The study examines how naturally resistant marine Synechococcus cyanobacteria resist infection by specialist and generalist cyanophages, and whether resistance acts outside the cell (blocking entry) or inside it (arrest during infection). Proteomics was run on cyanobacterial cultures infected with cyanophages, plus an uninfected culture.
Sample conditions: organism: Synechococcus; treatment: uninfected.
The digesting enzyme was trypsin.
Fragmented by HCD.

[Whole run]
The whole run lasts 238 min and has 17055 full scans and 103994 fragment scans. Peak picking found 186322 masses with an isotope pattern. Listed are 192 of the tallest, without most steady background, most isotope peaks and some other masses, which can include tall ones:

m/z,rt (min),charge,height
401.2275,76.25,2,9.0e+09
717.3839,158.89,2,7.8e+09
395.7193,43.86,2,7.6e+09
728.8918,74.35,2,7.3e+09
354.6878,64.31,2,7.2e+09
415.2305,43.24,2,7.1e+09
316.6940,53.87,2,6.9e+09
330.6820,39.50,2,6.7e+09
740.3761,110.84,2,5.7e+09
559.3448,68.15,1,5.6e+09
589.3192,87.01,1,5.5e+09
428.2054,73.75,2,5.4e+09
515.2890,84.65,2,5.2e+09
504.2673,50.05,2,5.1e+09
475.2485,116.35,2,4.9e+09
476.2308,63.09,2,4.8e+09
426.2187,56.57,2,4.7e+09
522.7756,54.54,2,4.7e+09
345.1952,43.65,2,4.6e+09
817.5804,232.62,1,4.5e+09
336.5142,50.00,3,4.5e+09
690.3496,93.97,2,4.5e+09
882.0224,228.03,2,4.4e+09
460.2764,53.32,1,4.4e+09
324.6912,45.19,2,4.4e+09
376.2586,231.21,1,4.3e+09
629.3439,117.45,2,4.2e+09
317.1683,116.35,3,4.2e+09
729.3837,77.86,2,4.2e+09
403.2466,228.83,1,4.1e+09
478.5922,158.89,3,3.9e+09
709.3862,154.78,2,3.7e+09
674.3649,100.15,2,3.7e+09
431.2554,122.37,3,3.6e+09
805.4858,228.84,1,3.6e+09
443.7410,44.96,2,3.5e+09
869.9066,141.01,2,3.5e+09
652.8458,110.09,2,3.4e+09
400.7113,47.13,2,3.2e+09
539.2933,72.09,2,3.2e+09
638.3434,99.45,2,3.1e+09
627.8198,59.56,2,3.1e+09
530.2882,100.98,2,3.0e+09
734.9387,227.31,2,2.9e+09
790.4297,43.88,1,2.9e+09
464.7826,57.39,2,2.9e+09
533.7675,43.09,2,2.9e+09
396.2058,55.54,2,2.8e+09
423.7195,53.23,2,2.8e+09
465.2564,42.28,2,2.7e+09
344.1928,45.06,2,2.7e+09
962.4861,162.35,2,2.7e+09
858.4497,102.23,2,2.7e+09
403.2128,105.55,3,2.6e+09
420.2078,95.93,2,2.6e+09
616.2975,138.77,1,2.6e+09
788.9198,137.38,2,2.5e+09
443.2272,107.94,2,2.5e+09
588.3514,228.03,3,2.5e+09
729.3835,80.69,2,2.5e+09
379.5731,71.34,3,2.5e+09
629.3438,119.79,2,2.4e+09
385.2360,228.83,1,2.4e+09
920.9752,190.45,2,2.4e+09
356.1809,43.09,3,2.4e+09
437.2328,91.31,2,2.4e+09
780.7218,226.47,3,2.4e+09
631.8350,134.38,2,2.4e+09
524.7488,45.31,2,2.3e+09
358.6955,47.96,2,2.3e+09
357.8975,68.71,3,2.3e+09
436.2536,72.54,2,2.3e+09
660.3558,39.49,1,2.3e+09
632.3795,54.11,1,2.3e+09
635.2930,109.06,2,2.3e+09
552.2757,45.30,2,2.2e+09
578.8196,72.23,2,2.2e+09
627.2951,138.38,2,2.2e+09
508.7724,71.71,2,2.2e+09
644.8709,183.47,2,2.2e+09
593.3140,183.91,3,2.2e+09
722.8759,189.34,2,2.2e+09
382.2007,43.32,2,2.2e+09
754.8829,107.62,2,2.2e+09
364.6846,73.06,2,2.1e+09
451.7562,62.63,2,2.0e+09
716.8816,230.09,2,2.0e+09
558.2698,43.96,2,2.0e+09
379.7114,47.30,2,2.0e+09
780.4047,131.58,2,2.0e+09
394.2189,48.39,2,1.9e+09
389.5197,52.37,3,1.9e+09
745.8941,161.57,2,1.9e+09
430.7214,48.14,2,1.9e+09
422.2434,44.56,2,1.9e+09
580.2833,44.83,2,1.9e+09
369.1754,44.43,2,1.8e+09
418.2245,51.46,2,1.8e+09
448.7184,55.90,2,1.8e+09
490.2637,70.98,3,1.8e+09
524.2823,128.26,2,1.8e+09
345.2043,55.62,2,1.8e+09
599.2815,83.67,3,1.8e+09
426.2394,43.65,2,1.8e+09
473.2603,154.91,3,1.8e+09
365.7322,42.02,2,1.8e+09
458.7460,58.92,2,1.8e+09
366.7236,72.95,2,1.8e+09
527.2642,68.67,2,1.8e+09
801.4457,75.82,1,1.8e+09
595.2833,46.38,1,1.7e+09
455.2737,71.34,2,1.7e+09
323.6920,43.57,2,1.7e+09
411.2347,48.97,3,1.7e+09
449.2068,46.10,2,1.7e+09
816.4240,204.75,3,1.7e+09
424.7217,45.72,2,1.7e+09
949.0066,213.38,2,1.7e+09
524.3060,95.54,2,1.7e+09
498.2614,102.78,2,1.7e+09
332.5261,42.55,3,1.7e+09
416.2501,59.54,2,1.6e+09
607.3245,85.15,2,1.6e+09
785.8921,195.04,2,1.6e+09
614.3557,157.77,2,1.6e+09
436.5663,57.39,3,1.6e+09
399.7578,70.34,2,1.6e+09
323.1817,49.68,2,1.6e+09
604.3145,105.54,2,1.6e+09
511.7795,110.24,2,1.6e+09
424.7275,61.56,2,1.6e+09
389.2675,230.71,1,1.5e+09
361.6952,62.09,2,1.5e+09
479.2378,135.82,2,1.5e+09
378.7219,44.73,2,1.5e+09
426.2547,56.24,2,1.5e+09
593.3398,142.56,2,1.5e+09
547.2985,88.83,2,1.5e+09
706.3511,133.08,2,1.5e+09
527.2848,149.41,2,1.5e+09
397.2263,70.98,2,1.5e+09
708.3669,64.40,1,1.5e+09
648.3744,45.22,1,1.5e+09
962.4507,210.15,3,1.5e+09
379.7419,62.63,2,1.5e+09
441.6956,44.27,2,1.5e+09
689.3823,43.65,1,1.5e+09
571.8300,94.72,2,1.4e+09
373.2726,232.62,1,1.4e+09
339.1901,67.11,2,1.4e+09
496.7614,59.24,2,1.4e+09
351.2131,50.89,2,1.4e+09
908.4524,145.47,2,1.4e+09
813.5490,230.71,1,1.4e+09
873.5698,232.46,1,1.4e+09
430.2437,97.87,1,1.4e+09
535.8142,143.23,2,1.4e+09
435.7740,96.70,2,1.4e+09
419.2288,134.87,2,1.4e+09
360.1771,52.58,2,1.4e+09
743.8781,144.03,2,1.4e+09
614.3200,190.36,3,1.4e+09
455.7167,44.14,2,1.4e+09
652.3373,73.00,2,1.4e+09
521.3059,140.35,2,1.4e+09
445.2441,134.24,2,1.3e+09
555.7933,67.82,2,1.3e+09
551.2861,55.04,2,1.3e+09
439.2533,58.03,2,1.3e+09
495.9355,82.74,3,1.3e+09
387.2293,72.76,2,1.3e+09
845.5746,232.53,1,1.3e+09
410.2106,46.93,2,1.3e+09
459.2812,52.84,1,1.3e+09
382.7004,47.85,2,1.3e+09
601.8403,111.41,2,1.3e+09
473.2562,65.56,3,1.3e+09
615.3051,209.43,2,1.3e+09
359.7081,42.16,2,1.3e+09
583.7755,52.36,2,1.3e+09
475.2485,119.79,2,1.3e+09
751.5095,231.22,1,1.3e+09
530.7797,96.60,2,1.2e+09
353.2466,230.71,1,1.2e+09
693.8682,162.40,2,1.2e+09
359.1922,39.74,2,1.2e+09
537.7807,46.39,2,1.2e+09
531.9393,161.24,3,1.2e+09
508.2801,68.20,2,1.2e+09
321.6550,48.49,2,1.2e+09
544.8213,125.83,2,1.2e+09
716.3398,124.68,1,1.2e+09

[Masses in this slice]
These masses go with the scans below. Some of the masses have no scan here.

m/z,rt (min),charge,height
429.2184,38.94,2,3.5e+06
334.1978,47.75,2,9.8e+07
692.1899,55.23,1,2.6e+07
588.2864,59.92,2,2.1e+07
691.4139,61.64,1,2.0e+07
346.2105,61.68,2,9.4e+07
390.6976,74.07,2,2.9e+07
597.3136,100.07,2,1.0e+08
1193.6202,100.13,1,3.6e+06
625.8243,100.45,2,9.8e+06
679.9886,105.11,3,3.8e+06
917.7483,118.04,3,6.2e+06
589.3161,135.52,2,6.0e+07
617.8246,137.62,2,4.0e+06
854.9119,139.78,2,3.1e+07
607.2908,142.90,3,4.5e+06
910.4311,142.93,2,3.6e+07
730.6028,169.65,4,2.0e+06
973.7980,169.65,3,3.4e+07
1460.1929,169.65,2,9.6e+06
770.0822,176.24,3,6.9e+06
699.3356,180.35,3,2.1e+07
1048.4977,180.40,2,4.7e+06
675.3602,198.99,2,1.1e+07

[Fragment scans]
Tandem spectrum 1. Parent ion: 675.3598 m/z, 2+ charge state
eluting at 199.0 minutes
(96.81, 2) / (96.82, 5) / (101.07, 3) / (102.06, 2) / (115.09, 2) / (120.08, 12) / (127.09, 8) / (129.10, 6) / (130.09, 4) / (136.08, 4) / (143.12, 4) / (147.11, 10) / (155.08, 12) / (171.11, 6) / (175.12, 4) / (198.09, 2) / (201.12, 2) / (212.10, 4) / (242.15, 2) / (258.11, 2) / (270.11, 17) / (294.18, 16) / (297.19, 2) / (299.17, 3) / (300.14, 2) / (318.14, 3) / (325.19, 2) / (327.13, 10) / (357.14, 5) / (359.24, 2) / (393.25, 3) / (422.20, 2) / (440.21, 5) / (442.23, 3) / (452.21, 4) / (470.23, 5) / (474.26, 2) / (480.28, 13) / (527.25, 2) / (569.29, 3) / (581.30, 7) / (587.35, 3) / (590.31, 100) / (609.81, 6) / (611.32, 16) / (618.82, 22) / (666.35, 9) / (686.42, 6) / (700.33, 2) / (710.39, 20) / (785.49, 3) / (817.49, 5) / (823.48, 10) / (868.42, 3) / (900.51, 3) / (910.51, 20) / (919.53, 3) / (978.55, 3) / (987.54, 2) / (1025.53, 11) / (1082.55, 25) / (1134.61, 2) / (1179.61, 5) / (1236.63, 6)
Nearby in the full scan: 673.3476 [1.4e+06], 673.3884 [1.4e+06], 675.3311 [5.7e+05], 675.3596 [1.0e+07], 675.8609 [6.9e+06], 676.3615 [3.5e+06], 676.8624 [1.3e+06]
ID: LGPGDSLVMSVFK - 0.99
Interpreted peaks: 590.31 -> y11(2+); 1082.55 -> y10; 618.82 -> y12(2+); 910.51 -> y8; 710.39 -> y6; 270.11 -> internal-PGD; 294.18 -> y2; 611.32 -> y5; 480.28 -> y4; 155.08 -> internal-GP; 120.08 -> imm(F); 1025.53 -> y9; 327.13 -> internal-GPGD; 823.48 -> y7; 147.11 -> y1; 666.35 -> p-H2O(2+); 127.09 -> internal-GP-CO; 581.30 -> y11-H2O(2+); 609.81 -> y12-H2O(2+); 1236.63 -> y12; 171.11 -> b2; 129.10 -> y1-H2O; 1179.61 -> y11; 357.14 -> internal-PGDS; 470.23 -> internal-PGDSL; 440.21 -> b5; 130.09 -> y1-NH3; 143.12 -> a2; 212.10 -> internal-GPG; 318.14 -> internal-VMS; 569.29 -> internal-PGDSLV; 393.25 -> y3; 527.25 -> b6; 297.19 -> a4; 422.20 -> b5-H2O; 300.14 -> internal-VMS-H2O; 325.19 -> b4; 201.12 -> internal-SL

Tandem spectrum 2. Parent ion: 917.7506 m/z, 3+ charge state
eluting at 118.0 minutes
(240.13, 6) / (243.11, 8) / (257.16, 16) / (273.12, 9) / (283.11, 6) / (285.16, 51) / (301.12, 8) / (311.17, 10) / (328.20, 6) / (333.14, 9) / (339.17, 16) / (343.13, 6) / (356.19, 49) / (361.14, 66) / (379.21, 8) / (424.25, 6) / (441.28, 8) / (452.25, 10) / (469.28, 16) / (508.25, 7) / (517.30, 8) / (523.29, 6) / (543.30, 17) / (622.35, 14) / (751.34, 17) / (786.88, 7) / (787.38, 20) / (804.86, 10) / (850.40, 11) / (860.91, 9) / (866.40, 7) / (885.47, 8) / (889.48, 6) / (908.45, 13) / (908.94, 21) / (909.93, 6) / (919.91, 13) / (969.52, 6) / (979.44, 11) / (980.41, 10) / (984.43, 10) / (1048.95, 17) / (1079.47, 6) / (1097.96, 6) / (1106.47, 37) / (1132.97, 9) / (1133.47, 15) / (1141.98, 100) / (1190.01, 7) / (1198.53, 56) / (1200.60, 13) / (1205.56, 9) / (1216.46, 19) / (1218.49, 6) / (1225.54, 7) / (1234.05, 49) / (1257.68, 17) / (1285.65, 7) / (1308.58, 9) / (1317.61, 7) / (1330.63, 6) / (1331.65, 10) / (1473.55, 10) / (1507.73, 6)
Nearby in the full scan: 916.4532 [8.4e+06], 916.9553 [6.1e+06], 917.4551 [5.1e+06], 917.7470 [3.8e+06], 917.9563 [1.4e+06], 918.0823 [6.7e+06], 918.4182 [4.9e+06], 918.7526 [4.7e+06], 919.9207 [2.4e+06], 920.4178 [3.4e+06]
ID: GNIAIADEETEGDKSNQEVNEEGFR - 0.98
Interpreted peaks: 1141.98 -> y20(2+); 1198.53 -> y21(2+); 285.16 -> b3; 356.19 -> b4; 1234.05 -> y22(2+); 1106.47 -> y19(2+); 1048.95 -> y18(2+); 751.34 -> y6; 339.17 -> b4-NH3; 257.16 -> a3; 469.28 -> b5; 1133.47 -> y20-NH3(2+); 919.91 -> y16(2+); 979.44 -> y8; 850.40 -> y7; 984.43 -> y17(2+); 804.86 -> y14(2+); 452.25 -> b5-NH3; 1308.58 -> y11; 1132.97 -> y20-H2O(2+); 441.28 -> a5; 379.21 -> y3; 243.11 -> internal-NQ; 1190.01 -> y21-NH3(2+); 508.25 -> y4; 1225.54 -> y22-NH3(2+); 328.20 -> a4; 523.29 -> b6-NH3; 1097.96 -> y19-NH3(2+)

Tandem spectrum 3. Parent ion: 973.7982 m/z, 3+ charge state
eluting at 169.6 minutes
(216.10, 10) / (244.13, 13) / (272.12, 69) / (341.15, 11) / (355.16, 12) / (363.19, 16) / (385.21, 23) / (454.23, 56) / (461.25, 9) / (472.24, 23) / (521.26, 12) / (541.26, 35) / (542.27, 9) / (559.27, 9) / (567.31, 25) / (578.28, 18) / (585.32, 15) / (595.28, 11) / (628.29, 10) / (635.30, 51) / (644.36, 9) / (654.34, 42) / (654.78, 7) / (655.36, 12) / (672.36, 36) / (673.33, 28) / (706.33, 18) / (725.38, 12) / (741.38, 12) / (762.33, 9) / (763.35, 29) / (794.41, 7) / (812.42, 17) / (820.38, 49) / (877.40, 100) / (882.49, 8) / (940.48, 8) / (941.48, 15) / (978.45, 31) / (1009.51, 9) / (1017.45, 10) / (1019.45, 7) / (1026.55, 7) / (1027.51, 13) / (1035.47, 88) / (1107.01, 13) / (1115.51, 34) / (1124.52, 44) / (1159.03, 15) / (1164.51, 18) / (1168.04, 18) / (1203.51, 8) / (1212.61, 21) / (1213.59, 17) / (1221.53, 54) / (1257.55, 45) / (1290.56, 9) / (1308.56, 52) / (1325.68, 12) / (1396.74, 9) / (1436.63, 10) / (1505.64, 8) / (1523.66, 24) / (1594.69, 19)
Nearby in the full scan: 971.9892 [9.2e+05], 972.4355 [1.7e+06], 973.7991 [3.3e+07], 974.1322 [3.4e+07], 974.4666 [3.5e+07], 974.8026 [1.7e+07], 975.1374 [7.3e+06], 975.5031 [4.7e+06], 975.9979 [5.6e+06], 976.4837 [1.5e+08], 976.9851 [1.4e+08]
ID: DGVLSLSPLGSGEIASQSGEGTGGGAGGGTSEK - 0.99
Interpreted peaks: 877.40 -> y11; 1035.47 -> y13; 272.12 -> b3; 454.23 -> b5-H2O; 1221.53 -> y15; 1308.56 -> y16; 635.30 -> y7; 820.38 -> y10; 1124.52 -> y26(2+); 654.34 -> b7-H2O; 672.36 -> b7; 541.26 -> internal-PLGSGE; 1115.51 -> y26-H2O(2+); 978.45 -> y12; 763.35 -> y9; 567.31 -> b6-H2O; 1523.66 -> y18; 385.21 -> b4; 472.24 -> b5; 1212.61 -> b13; 1594.69 -> y19; 578.28 -> y6; 1168.04 -> y27(2+); 706.33 -> y8; 1164.51 -> y14; 363.19 -> y3; 1159.03 -> y27-H2O(2+); 585.32 -> b6; 244.13 -> a3; 1325.68 -> b14; 521.26 -> y5; 1436.63 -> y17; 216.10 -> internal-SQ; 1017.45 -> y13-H2O; 762.33 -> y18(2+); 644.36 -> a7; 1290.56 -> y16-H2O; 1396.74 -> b15; 882.49 -> b9; 1203.51 -> y15-H2O; 1505.64 -> y18-H2O; 1019.45 -> y24(2+); 654.78 -> y16(2+); 1026.55 -> b11

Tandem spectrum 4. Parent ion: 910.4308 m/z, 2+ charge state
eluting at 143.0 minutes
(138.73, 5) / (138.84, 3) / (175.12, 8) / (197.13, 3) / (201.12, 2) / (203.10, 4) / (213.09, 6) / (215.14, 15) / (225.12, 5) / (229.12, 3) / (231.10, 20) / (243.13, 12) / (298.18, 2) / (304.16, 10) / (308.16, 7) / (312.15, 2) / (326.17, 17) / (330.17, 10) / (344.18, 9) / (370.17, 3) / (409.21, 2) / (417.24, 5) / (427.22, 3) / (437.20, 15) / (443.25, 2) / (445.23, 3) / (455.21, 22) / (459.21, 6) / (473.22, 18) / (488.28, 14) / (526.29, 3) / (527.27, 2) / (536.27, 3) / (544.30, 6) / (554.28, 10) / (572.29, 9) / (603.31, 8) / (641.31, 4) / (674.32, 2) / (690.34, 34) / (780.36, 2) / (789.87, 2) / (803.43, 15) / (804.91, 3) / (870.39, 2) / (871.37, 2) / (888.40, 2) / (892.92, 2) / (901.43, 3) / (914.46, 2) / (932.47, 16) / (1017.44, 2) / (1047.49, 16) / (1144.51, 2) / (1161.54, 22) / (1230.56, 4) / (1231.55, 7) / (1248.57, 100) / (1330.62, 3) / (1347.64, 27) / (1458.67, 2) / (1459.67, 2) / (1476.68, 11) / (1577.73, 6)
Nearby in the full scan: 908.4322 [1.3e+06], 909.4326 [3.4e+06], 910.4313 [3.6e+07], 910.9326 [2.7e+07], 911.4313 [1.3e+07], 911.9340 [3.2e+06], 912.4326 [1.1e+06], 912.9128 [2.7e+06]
ID: ELTEVSNDEISDAIER - 0.99
Interpreted peaks: 1248.57 -> y11; 690.34 -> y6; 1347.64 -> y12; 455.21 -> b4-H2O; 1161.54 -> y10; 231.10 -> internal-TE; 473.22 -> b4; 326.17 -> b3-H2O; 932.47 -> y8; 1047.49 -> y9; 803.43 -> y7; 215.14 -> a2; 488.28 -> y4; 243.13 -> b2; 1476.68 -> y13; 554.28 -> b5-H2O; 330.17 -> internal-TEV; 304.16 -> y2; 344.18 -> b3; 572.29 -> b5; 175.12 -> y1; 603.31 -> y5; 1231.55 -> y11-NH3; 1577.73 -> y14; 213.09 -> internal-TE-H2O; 544.30 -> a5; 417.24 -> y3; 225.12 -> b2-H2O; 1230.56 -> y11-H2O; 641.31 -> b6-H2O; 203.10 -> internal-TE-CO; 901.43 -> p-H2O(2+); 1330.62 -> y12-NH3; 229.12 -> internal-EV; 445.23 -> a4; 312.15 -> internal-TEV-H2O; 1144.51 -> y10-NH3; 780.36 -> y14-H2O(2+); 1459.67 -> y13-H2O 13C; 914.46 -> y8-H2O; 1458.67 -> y13-H2O; 888.40 -> b8; 674.32 -> y12(2+); 871.37 -> b8-NH3; 1017.44 -> b9; 201.12 -> internal-IS; 443.25 -> internal-LTEV; 870.39 -> b8-H2O

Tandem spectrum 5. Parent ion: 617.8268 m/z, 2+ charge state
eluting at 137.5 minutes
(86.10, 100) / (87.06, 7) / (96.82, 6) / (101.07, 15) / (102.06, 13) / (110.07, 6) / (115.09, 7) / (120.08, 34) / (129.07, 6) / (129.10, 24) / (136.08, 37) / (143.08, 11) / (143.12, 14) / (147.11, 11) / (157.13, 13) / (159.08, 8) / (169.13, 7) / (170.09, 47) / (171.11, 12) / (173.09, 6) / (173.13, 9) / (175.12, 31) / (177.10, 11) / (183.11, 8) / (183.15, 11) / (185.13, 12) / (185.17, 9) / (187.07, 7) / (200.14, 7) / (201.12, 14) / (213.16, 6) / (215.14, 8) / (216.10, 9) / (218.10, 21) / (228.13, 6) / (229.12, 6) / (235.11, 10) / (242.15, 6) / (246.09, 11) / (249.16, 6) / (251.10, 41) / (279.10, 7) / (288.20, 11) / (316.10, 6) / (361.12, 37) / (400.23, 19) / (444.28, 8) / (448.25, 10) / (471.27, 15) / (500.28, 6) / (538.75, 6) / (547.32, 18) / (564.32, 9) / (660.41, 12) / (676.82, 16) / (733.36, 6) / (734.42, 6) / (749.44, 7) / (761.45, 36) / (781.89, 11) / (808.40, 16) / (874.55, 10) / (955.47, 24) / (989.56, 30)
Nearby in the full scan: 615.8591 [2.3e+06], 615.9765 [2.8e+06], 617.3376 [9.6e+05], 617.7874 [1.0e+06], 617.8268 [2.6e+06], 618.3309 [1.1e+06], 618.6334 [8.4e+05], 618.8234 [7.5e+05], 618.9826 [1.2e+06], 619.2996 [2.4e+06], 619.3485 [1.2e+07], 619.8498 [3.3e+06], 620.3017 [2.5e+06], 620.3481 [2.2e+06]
ID: [Carbamidomethyl]-GMDITIVTTAR - 0.65; alternatively GM[Carbamidomethyl]DITIVTTAR - 0.05
Too few site-determining ions to place the modification firmly.
Interpreted peaks, assuming the first: 86.10 -> imm(L/I); 361.12 -> b3; 761.45 -> y7; 175.12 -> y1; 989.56 -> y9; 218.10 -> a2; 547.32 -> y5; 660.41 -> y6; 246.09 -> b2; 448.25 -> y4; 87.06 -> a1

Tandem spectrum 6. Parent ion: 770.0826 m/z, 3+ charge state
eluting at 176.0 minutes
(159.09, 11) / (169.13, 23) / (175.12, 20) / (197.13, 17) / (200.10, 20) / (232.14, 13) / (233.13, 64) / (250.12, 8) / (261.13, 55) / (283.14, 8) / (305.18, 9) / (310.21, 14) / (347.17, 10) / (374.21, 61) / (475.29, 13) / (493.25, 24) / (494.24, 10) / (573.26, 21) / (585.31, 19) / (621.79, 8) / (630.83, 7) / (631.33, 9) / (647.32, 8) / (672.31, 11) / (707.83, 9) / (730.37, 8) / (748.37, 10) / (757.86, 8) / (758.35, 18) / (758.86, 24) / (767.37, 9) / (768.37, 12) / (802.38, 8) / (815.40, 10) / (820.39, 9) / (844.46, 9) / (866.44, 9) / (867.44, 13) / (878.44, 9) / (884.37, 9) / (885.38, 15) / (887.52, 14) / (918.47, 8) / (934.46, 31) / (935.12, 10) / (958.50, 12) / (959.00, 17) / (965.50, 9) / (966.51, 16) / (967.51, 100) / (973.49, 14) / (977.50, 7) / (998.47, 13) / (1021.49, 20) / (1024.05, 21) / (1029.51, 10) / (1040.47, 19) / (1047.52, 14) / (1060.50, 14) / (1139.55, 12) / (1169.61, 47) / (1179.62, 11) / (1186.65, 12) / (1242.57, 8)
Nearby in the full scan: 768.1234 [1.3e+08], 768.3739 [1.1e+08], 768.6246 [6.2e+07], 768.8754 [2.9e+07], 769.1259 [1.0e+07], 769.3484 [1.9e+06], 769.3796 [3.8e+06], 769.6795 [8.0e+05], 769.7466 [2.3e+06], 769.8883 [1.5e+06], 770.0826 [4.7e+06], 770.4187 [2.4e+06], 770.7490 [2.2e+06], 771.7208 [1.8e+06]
ID: M[Oxidation]IIPANINHTGLEPMAIGIASK picked at isotope +1 - 0.55
Interpreted peaks: 967.51 -> y19(2+); 233.13 -> a2; 374.21 -> b3; 261.13 -> b2; 1169.61 -> y12-NH3; 1024.05 -> y20(2+); 585.31 -> y12-NH3(2+); 197.13 -> b2-CH4SO; 959.00 -> y19-NH3(2+); 310.21 -> b3-CH4SO; 475.29 -> y5; 867.44 -> b8-NH3 13C; 958.50 -> y19-H2O(2+); 1186.65 -> y12; 305.18 -> y3; 866.44 -> b8-NH3; 647.32 -> internal-PANINH; 283.14 -> internal-PAN

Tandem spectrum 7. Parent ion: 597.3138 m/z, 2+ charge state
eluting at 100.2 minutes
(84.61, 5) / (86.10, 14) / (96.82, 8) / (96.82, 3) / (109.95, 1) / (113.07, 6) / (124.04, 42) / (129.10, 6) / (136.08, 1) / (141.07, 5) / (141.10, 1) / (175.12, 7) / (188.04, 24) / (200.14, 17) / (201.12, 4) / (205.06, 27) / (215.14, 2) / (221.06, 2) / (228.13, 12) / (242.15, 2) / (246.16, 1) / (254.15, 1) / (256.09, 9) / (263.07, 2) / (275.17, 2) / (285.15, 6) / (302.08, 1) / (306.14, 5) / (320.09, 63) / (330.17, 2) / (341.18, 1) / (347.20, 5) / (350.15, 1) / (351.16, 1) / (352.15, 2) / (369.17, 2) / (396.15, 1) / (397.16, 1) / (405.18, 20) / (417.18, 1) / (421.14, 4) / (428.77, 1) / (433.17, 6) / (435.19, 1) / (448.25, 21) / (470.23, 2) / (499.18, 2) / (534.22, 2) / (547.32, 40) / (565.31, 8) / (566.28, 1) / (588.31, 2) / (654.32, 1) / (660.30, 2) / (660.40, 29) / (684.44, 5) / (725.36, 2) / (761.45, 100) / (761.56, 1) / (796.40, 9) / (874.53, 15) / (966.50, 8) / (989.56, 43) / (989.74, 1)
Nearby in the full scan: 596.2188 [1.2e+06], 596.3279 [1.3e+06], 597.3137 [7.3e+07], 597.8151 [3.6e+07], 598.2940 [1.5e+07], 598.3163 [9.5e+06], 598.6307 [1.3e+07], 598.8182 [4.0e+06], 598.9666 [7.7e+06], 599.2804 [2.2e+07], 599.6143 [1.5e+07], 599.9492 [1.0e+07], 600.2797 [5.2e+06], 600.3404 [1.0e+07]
ID: GM[Oxidation]DITIVTTAR - 0.99
Interpreted peaks: 761.45 -> y7; 320.09 -> b3; 989.56 -> y9; 547.32 -> y5; 660.40 -> y6; 205.06 -> b2; 448.25 -> y4; 405.18 -> a4; 874.53 -> y8; 86.10 -> imm(L/I); 256.09 -> b3-CH4SO; 565.31 -> p-CH4SO(2+); 175.12 -> y1; 433.17 -> b4; 141.07 -> b2-CH4SO; 347.20 -> y3; 201.12 -> internal-VT; 215.14 -> internal-IT; 534.22 -> b5; 263.07 -> internal-M[Oxidation]D; 302.08 -> b3-H2O; 246.16 -> y2; 428.77 -> y8-H2O(2+)

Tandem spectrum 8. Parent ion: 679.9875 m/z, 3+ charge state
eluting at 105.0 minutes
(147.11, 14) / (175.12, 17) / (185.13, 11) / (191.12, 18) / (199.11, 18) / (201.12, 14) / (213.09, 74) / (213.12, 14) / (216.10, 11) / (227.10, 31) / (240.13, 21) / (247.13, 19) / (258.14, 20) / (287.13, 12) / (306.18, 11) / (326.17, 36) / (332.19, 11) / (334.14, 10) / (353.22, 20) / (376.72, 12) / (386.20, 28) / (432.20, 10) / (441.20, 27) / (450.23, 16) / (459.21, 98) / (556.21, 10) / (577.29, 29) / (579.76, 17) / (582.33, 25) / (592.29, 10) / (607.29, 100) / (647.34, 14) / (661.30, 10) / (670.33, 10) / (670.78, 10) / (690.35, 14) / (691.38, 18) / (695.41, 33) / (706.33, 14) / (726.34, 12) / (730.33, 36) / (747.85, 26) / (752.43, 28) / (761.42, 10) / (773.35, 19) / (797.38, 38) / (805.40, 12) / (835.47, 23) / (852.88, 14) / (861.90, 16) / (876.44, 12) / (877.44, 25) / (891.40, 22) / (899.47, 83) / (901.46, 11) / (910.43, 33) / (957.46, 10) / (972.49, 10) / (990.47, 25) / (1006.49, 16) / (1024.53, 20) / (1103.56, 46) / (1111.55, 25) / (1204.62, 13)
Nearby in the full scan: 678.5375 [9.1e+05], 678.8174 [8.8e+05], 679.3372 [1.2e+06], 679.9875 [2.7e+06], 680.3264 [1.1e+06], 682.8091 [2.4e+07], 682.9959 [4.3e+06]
ID: FAPEVDGEVHVQPGEDGQK - 0.90
Interpreted peaks: 607.29 -> y17(3+); 797.38 -> y15(2+); 730.33 -> y7; 910.43 -> y17(2+); 747.85 -> y14(2+); 258.14 -> y2-NH3; 191.12 -> a2; 861.90 -> y16(2+); 147.11 -> y1; 332.19 -> y3; 957.46 -> y9

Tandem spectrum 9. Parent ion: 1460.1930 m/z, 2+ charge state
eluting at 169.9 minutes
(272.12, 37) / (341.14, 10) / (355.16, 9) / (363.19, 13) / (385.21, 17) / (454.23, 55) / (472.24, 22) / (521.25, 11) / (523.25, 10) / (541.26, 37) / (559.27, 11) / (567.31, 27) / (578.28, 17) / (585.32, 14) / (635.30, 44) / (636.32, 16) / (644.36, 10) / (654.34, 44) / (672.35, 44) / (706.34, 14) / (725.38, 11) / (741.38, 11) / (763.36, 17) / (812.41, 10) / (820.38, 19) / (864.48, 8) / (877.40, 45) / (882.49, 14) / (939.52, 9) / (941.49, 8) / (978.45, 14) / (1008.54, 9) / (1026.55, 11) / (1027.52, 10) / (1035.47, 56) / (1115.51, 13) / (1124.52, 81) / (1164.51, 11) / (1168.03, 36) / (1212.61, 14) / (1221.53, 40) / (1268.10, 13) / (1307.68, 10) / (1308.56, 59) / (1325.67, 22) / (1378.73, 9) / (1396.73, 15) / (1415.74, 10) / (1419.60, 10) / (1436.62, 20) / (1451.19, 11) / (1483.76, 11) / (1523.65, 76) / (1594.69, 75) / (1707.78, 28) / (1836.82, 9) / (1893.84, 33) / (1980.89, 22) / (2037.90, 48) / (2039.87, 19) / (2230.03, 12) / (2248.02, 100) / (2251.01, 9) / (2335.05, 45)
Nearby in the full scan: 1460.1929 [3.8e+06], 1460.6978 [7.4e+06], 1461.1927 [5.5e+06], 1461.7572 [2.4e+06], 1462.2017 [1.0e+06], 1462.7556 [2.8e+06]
Same neutral mass as scan 3, in a different charge state and at about the same time. Shared peaks include that scan's y14, y15, y16, y17, y18, y19, y26(2+) and y27(2+).
ID: DGVLSLSPLGSGEIASQSGEGTGGGAGGGTSEK - 0.99
Interpreted peaks: 2248.02 -> y26; 1124.52 -> y26(2+); 1523.65 -> y18; 1594.69 -> y19; 1308.56 -> y16; 1035.47 -> y13; 454.23 -> b5-H2O; 2037.90 -> y24; 2335.05 -> y27; 877.40 -> y11; 654.34 -> b7-H2O; 635.30 -> y7; 672.35 -> b7; 1221.53 -> y15; 541.26 -> internal-PLGSGE; 272.12 -> b3; 1168.03 -> y27(2+); 1893.84 -> y22; 1707.78 -> y20; 567.31 -> b6-H2O; 1980.89 -> y23; 472.24 -> b5; 1436.62 -> y17; 820.38 -> y10; 763.36 -> y9; 578.28 -> y6; 385.21 -> b4; 1396.73 -> b15; 706.34 -> y8; 882.49 -> b9; 978.45 -> y12; 1212.61 -> b13; 585.32 -> b6; 363.19 -> y3; 1115.51 -> y26-H2O(2+); 1268.10 -> y29(2+); 2230.03 -> y26-H2O; 1026.55 -> b11; 521.25 -> y5; 1483.76 -> b16; 1164.51 -> y14; 1451.19 -> p-H2O(2+); 1307.68 -> b14-H2O; 644.36 -> a7; 1419.60 -> y17-NH3; 1378.73 -> b15-H2O; 939.52 -> b10; 1008.54 -> b11-H2O; 1836.82 -> y21; 864.48 -> b9-H2O

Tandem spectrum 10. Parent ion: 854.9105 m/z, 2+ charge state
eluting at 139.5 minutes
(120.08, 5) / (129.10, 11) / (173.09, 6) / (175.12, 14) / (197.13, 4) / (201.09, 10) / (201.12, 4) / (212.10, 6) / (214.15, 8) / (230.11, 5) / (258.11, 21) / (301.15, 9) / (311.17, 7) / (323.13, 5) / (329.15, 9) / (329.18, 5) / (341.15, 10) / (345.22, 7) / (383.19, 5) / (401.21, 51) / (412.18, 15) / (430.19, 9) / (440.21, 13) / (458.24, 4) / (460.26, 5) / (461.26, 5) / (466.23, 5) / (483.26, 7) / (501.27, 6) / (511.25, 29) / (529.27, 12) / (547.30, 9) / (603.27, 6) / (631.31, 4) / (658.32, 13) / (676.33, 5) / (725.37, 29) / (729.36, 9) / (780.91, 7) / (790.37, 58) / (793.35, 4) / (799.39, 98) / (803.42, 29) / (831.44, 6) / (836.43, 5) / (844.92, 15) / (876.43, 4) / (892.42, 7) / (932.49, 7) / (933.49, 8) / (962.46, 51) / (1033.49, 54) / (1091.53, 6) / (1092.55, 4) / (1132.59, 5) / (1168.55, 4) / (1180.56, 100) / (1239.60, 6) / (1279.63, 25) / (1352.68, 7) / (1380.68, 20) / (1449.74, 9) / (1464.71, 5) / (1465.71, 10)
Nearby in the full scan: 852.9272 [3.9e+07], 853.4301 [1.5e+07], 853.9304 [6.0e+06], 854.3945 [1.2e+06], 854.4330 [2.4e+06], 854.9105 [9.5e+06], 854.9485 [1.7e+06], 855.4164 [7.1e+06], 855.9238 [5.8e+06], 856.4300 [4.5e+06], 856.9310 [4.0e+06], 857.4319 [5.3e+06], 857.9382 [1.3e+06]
ID: AEGATVFAYPVSDPER - 0.99
Interpreted peaks: 1180.56 -> y10; 799.39 -> y7; 1033.49 -> y9; 962.46 -> y8; 401.21 -> y3; 511.25 -> b6-H2O; 1279.63 -> y11; 258.11 -> b3; 1380.68 -> y12; 412.18 -> b5-H2O; 175.12 -> y1; 658.32 -> b7-H2O; 529.27 -> b6; 201.09 -> b2; 430.19 -> b5; 729.36 -> b8-H2O; 301.15 -> a4; 329.15 -> b4; 892.42 -> b9-H2O; 501.27 -> a6; 603.27 -> y5; 173.09 -> a2; 120.08 -> imm(F); 676.33 -> b7; 230.11 -> a3; 631.31 -> y11-H2O(2+); 201.12 -> internal-TV

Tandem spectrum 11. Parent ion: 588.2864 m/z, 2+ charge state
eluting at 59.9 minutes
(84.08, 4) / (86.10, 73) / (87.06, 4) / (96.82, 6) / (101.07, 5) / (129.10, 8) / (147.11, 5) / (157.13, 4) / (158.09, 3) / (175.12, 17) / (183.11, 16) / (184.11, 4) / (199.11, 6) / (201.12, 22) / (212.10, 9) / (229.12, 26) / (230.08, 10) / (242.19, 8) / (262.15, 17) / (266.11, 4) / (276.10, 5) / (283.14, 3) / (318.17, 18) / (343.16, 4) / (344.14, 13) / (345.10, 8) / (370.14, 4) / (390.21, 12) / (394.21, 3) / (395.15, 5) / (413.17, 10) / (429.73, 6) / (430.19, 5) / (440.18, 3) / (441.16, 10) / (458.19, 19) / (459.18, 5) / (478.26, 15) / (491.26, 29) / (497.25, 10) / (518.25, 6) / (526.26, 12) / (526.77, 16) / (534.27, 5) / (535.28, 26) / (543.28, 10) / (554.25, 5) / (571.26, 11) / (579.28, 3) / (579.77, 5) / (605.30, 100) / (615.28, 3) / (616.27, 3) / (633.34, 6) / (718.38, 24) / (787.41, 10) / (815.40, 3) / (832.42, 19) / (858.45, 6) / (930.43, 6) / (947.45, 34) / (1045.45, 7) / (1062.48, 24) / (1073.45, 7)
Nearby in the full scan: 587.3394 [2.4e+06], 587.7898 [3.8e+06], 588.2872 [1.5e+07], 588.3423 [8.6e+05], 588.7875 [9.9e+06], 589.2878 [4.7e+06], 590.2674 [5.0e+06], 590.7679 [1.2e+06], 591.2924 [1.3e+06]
ID: LDDNINTQSR - 0.99
Interpreted peaks: 605.30 -> y5; 86.10 -> imm(L/I); 947.45 -> y8; 491.26 -> y4; 229.12 -> b2; 1062.48 -> y9; 718.38 -> y6; 201.12 -> a2; 458.19 -> b4; 832.42 -> y7; 175.12 -> y1; 262.15 -> y2; 344.14 -> b3; 390.21 -> y3; 441.16 -> b4-NH3; 230.08 -> internal-DN; 345.10 -> internal-DDN; 1045.45 -> y9-NH3; 930.43 -> y8-NH3; 430.19 -> a4; 554.25 -> b5-NH3; 579.77 -> p-NH3(2+); 101.07 -> imm(Q); 87.06 -> imm(N); 343.16 -> internal-DNI; 158.09 -> y1-NH3; 579.28 -> p-H2O(2+); 440.18 -> b4-H2O; 815.40 -> y7-NH3

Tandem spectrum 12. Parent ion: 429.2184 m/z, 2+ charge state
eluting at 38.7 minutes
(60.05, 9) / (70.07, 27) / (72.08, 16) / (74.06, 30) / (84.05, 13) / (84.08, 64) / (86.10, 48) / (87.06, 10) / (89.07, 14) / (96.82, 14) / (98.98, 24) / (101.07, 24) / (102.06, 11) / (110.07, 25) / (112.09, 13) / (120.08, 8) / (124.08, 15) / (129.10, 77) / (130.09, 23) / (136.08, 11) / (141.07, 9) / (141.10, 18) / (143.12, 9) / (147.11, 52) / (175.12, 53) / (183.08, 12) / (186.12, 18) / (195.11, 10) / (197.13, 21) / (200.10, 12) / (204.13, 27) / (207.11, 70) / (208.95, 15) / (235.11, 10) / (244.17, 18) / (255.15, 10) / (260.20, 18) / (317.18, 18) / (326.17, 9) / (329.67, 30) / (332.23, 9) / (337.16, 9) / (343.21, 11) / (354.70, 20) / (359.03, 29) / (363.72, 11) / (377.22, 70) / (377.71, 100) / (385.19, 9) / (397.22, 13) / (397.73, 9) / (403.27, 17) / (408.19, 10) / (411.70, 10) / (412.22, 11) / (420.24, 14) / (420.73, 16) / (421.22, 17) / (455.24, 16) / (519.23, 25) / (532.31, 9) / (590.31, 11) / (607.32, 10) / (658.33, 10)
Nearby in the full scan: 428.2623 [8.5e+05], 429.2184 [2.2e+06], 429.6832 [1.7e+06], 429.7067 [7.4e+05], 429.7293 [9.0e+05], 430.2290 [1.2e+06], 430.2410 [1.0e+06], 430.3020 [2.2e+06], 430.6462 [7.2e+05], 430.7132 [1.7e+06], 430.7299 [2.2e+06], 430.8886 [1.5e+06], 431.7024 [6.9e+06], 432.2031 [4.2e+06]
ID: AQHLGM[Oxidation]GK - 0.99
Interpreted peaks: 129.10 -> y1-H2O; 84.08 -> imm(K-NH3); 147.11 -> y1; 86.10 -> imm(L/I); 329.67 -> y6(2+); 204.13 -> y2; 110.07 -> imm(H); 101.07 -> imm(Q); 130.09 -> y1-NH3; 186.12 -> y2-H2O; 84.05 -> imm(Q-NH3); 397.22 -> p-CH4SO(2+); 183.08 -> b2-NH3; 200.10 -> b2; 408.19 -> y4; 658.33 -> y6; 385.19 -> y7-NH3(2+); 337.16 -> b3

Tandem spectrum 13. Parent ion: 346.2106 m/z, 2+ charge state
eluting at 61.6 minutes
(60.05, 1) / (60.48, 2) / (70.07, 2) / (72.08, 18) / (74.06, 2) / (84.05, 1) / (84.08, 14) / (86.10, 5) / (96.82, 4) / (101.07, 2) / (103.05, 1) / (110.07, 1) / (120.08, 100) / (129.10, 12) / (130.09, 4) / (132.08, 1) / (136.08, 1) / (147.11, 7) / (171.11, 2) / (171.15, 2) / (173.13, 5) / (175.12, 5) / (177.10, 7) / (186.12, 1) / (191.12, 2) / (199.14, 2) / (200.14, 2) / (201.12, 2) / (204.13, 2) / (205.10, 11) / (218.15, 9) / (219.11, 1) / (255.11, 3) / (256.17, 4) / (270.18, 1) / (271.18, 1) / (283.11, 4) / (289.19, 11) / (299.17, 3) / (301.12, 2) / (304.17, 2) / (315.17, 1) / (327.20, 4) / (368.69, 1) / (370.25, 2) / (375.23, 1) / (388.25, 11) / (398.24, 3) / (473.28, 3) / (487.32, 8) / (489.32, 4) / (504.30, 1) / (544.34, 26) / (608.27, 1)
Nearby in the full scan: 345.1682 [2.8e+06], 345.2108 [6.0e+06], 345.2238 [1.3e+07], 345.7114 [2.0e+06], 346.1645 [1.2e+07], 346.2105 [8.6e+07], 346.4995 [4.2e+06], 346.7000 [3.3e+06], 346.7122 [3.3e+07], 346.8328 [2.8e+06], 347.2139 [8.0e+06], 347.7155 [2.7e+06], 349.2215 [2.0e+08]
ID: FGVVAAK - 0.99
Interpreted peaks: 120.08 -> imm(F); 544.34 -> y6; 72.08 -> imm(V); 84.08 -> imm(K-NH3); 129.10 -> y1-H2O; 289.19 -> y3; 205.10 -> b2; 388.25 -> y4; 218.15 -> y2; 487.32 -> y5; 147.11 -> y1; 177.10 -> a2; 256.17 -> internal-GVV; 327.20 -> internal-GVVA; 130.09 -> y1-NH3; 304.17 -> b3; 171.11 -> internal-VA; 370.25 -> y4-H2O; 201.12 -> y2-NH3; 200.14 -> y2-H2O; 171.15 -> internal-VV-CO; 199.14 -> internal-VV; 270.18 -> internal-VVA; 271.18 -> y3-H2O

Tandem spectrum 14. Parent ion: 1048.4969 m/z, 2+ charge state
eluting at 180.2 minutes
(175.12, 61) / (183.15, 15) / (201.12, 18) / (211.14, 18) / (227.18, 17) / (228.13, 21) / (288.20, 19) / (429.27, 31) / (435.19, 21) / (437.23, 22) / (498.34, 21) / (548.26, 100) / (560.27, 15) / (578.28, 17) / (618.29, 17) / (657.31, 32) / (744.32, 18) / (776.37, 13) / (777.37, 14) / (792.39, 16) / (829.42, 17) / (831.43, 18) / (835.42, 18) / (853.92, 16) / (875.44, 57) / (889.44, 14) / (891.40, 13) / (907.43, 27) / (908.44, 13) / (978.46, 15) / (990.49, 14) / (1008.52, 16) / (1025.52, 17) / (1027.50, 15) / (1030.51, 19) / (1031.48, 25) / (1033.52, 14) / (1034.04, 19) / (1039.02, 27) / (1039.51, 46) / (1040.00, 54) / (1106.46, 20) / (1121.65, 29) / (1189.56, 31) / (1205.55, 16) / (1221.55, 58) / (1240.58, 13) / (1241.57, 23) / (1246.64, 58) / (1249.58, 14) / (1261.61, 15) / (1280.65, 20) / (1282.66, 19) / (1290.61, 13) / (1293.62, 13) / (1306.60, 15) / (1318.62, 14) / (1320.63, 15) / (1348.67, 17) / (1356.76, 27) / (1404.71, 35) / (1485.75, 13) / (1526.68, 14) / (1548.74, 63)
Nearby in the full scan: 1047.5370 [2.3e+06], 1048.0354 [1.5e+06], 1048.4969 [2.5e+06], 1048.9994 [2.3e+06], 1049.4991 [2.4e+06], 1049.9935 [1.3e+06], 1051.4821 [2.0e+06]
ID: YRDMLVEAGADVLDNQMR - 0.90
Interpreted peaks: 548.26 -> y4; 1548.74 -> b14; 175.12 -> y1; 1221.55 -> b11; 875.44 -> y7; 1040.00 -> p-NH3(2+); 1189.56 -> y11; 907.43 -> b7; 435.19 -> b3; 978.46 -> b8; 1320.63 -> b12; 1318.62 -> y12; 776.37 -> y6

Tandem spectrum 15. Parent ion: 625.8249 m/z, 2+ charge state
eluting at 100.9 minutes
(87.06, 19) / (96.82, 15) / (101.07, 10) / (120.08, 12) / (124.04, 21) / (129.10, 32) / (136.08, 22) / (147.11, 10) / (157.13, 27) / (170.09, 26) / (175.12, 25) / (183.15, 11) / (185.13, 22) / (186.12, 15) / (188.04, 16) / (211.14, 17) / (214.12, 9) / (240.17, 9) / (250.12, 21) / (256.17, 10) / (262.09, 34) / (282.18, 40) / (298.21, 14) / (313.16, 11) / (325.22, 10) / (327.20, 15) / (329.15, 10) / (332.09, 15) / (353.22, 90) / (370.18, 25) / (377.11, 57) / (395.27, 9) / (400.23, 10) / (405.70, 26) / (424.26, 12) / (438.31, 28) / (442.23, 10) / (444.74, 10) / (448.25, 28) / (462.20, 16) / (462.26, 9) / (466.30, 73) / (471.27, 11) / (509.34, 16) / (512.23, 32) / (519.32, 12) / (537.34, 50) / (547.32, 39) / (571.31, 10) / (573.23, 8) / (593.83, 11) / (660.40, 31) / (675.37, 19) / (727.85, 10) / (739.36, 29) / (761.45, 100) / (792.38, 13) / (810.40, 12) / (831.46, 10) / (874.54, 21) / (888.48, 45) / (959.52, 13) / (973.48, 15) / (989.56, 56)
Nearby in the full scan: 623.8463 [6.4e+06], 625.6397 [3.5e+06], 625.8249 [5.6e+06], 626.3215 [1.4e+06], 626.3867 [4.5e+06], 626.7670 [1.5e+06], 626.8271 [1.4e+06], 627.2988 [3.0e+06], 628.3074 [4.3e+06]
Relative to scan 7, this peptide measures about 57.02 Da heavier. The peaks in common include that scan's y1, y4, y5, y6, y7, y8 and y9. Moved by the same mass: scan 7's b2 to 262.09, b3 to 377.11.
ID: [Carbamidomethyl]-GM[Oxidation]DITIVTTAR - 0.85
Interpreted peaks: 761.45 -> y7; 377.11 -> b3; 989.56 -> y9; 547.32 -> y5; 262.09 -> b2; 660.40 -> y6; 448.25 -> y4; 175.12 -> y1; 874.54 -> y8; 87.06 -> a1; 593.83 -> p-CH4SO(2+); 573.23 -> b5-H2O

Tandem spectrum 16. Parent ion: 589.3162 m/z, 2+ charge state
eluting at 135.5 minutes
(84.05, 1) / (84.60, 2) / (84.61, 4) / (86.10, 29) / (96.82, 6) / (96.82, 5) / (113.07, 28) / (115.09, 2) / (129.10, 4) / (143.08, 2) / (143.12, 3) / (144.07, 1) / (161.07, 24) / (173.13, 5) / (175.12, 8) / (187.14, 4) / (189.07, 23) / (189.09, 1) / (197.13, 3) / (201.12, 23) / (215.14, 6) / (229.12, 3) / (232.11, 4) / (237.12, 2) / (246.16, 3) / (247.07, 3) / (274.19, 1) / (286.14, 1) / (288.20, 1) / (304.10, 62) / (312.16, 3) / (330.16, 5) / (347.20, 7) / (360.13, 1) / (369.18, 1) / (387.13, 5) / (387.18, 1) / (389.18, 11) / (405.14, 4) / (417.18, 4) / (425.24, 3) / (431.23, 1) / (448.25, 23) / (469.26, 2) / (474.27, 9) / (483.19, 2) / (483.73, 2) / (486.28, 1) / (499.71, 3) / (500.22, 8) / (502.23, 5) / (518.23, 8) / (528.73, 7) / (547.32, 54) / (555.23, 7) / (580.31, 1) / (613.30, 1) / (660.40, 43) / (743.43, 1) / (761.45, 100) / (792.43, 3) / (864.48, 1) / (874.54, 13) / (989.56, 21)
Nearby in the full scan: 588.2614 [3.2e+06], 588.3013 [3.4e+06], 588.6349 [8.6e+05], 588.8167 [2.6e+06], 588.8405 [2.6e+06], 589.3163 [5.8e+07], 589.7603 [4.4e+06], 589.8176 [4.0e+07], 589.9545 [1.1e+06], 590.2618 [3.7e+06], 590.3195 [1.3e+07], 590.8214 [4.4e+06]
Relative to scan 7, the neutral mass is about 16.00 Da lighter. Recurring here: scan 7's y2, y3, y4, y5, y6, y7, y8 and y9. Moved by the same mass: that scan's b2 to 189.07, b3 to 304.10, b4 to 417.18, b5 to 518.23.
ID: GMDITIVTTAR - 0.99
Interpreted peaks: 761.45 -> y7; 304.10 -> b3; 547.32 -> y5; 660.40 -> y6; 86.10 -> imm(L/I); 161.07 -> a2; 189.07 -> b2; 448.25 -> y4; 201.12 -> internal-VT; 989.56 -> y9; 874.54 -> y8; 389.18 -> a4; 500.22 -> b5-H2O; 518.23 -> b5; 175.12 -> y1; 347.20 -> y3; 215.14 -> internal-IT; 330.16 -> internal-DIT; 173.13 -> internal-VT-CO; 417.18 -> b4; 187.14 -> internal-IT-CO; 197.13 -> internal-IT-H2O; 229.12 -> internal-DI; 246.16 -> y2; 312.16 -> internal-DIT-H2O; 247.07 -> internal-MD; 580.31 -> p-H2O(2+); 613.30 -> b6-H2O; 743.43 -> y7-H2O; 486.28 -> y9-H2O(2+); 431.23 -> y4-NH3

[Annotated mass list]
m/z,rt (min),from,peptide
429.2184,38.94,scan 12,AQHLGM[Oxidation]GK
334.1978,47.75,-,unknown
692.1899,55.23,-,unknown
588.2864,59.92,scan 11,LDDNINTQSR
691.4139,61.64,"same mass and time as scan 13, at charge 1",FGVVAAK
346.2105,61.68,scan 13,FGVVAAK
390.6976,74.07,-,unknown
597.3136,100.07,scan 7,GM[Oxidation]DITIVTTAR
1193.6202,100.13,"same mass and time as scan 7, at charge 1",GM[Oxidation]DITIVTTAR
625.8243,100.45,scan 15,[Carbamidomethyl]-GM[Oxidation]DITIVTTAR
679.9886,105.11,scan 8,FAPEVDGEVHVQPGEDGQK
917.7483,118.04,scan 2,GNIAIADEETEGDKSNQEVNEEGFR
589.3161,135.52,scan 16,GMDITIVTTAR
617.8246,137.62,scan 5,[Carbamidomethyl]-GMDITIVTTAR (uncertain)
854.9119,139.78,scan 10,AEGATVFAYPVSDPER
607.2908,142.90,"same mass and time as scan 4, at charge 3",ELTEVSNDEISDAIER
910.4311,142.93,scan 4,ELTEVSNDEISDAIER
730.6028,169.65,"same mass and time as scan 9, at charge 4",DGVLSLSPLGSGEIASQSGEGTGGGAGGGTSEK
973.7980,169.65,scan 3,DGVLSLSPLGSGEIASQSGEGTGGGAGGGTSEK
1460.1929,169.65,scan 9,DGVLSLSPLGSGEIASQSGEGTGGGAGGGTSEK
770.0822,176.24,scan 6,M[Oxidation]IIPANINHTGLEPMAIGIASK picked at isotope +1 (uncertain)
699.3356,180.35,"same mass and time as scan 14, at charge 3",YRDMLVEAGADVLDNQMR
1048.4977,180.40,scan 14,YRDMLVEAGADVLDNQMR
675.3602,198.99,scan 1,LGPGDSLVMSVFK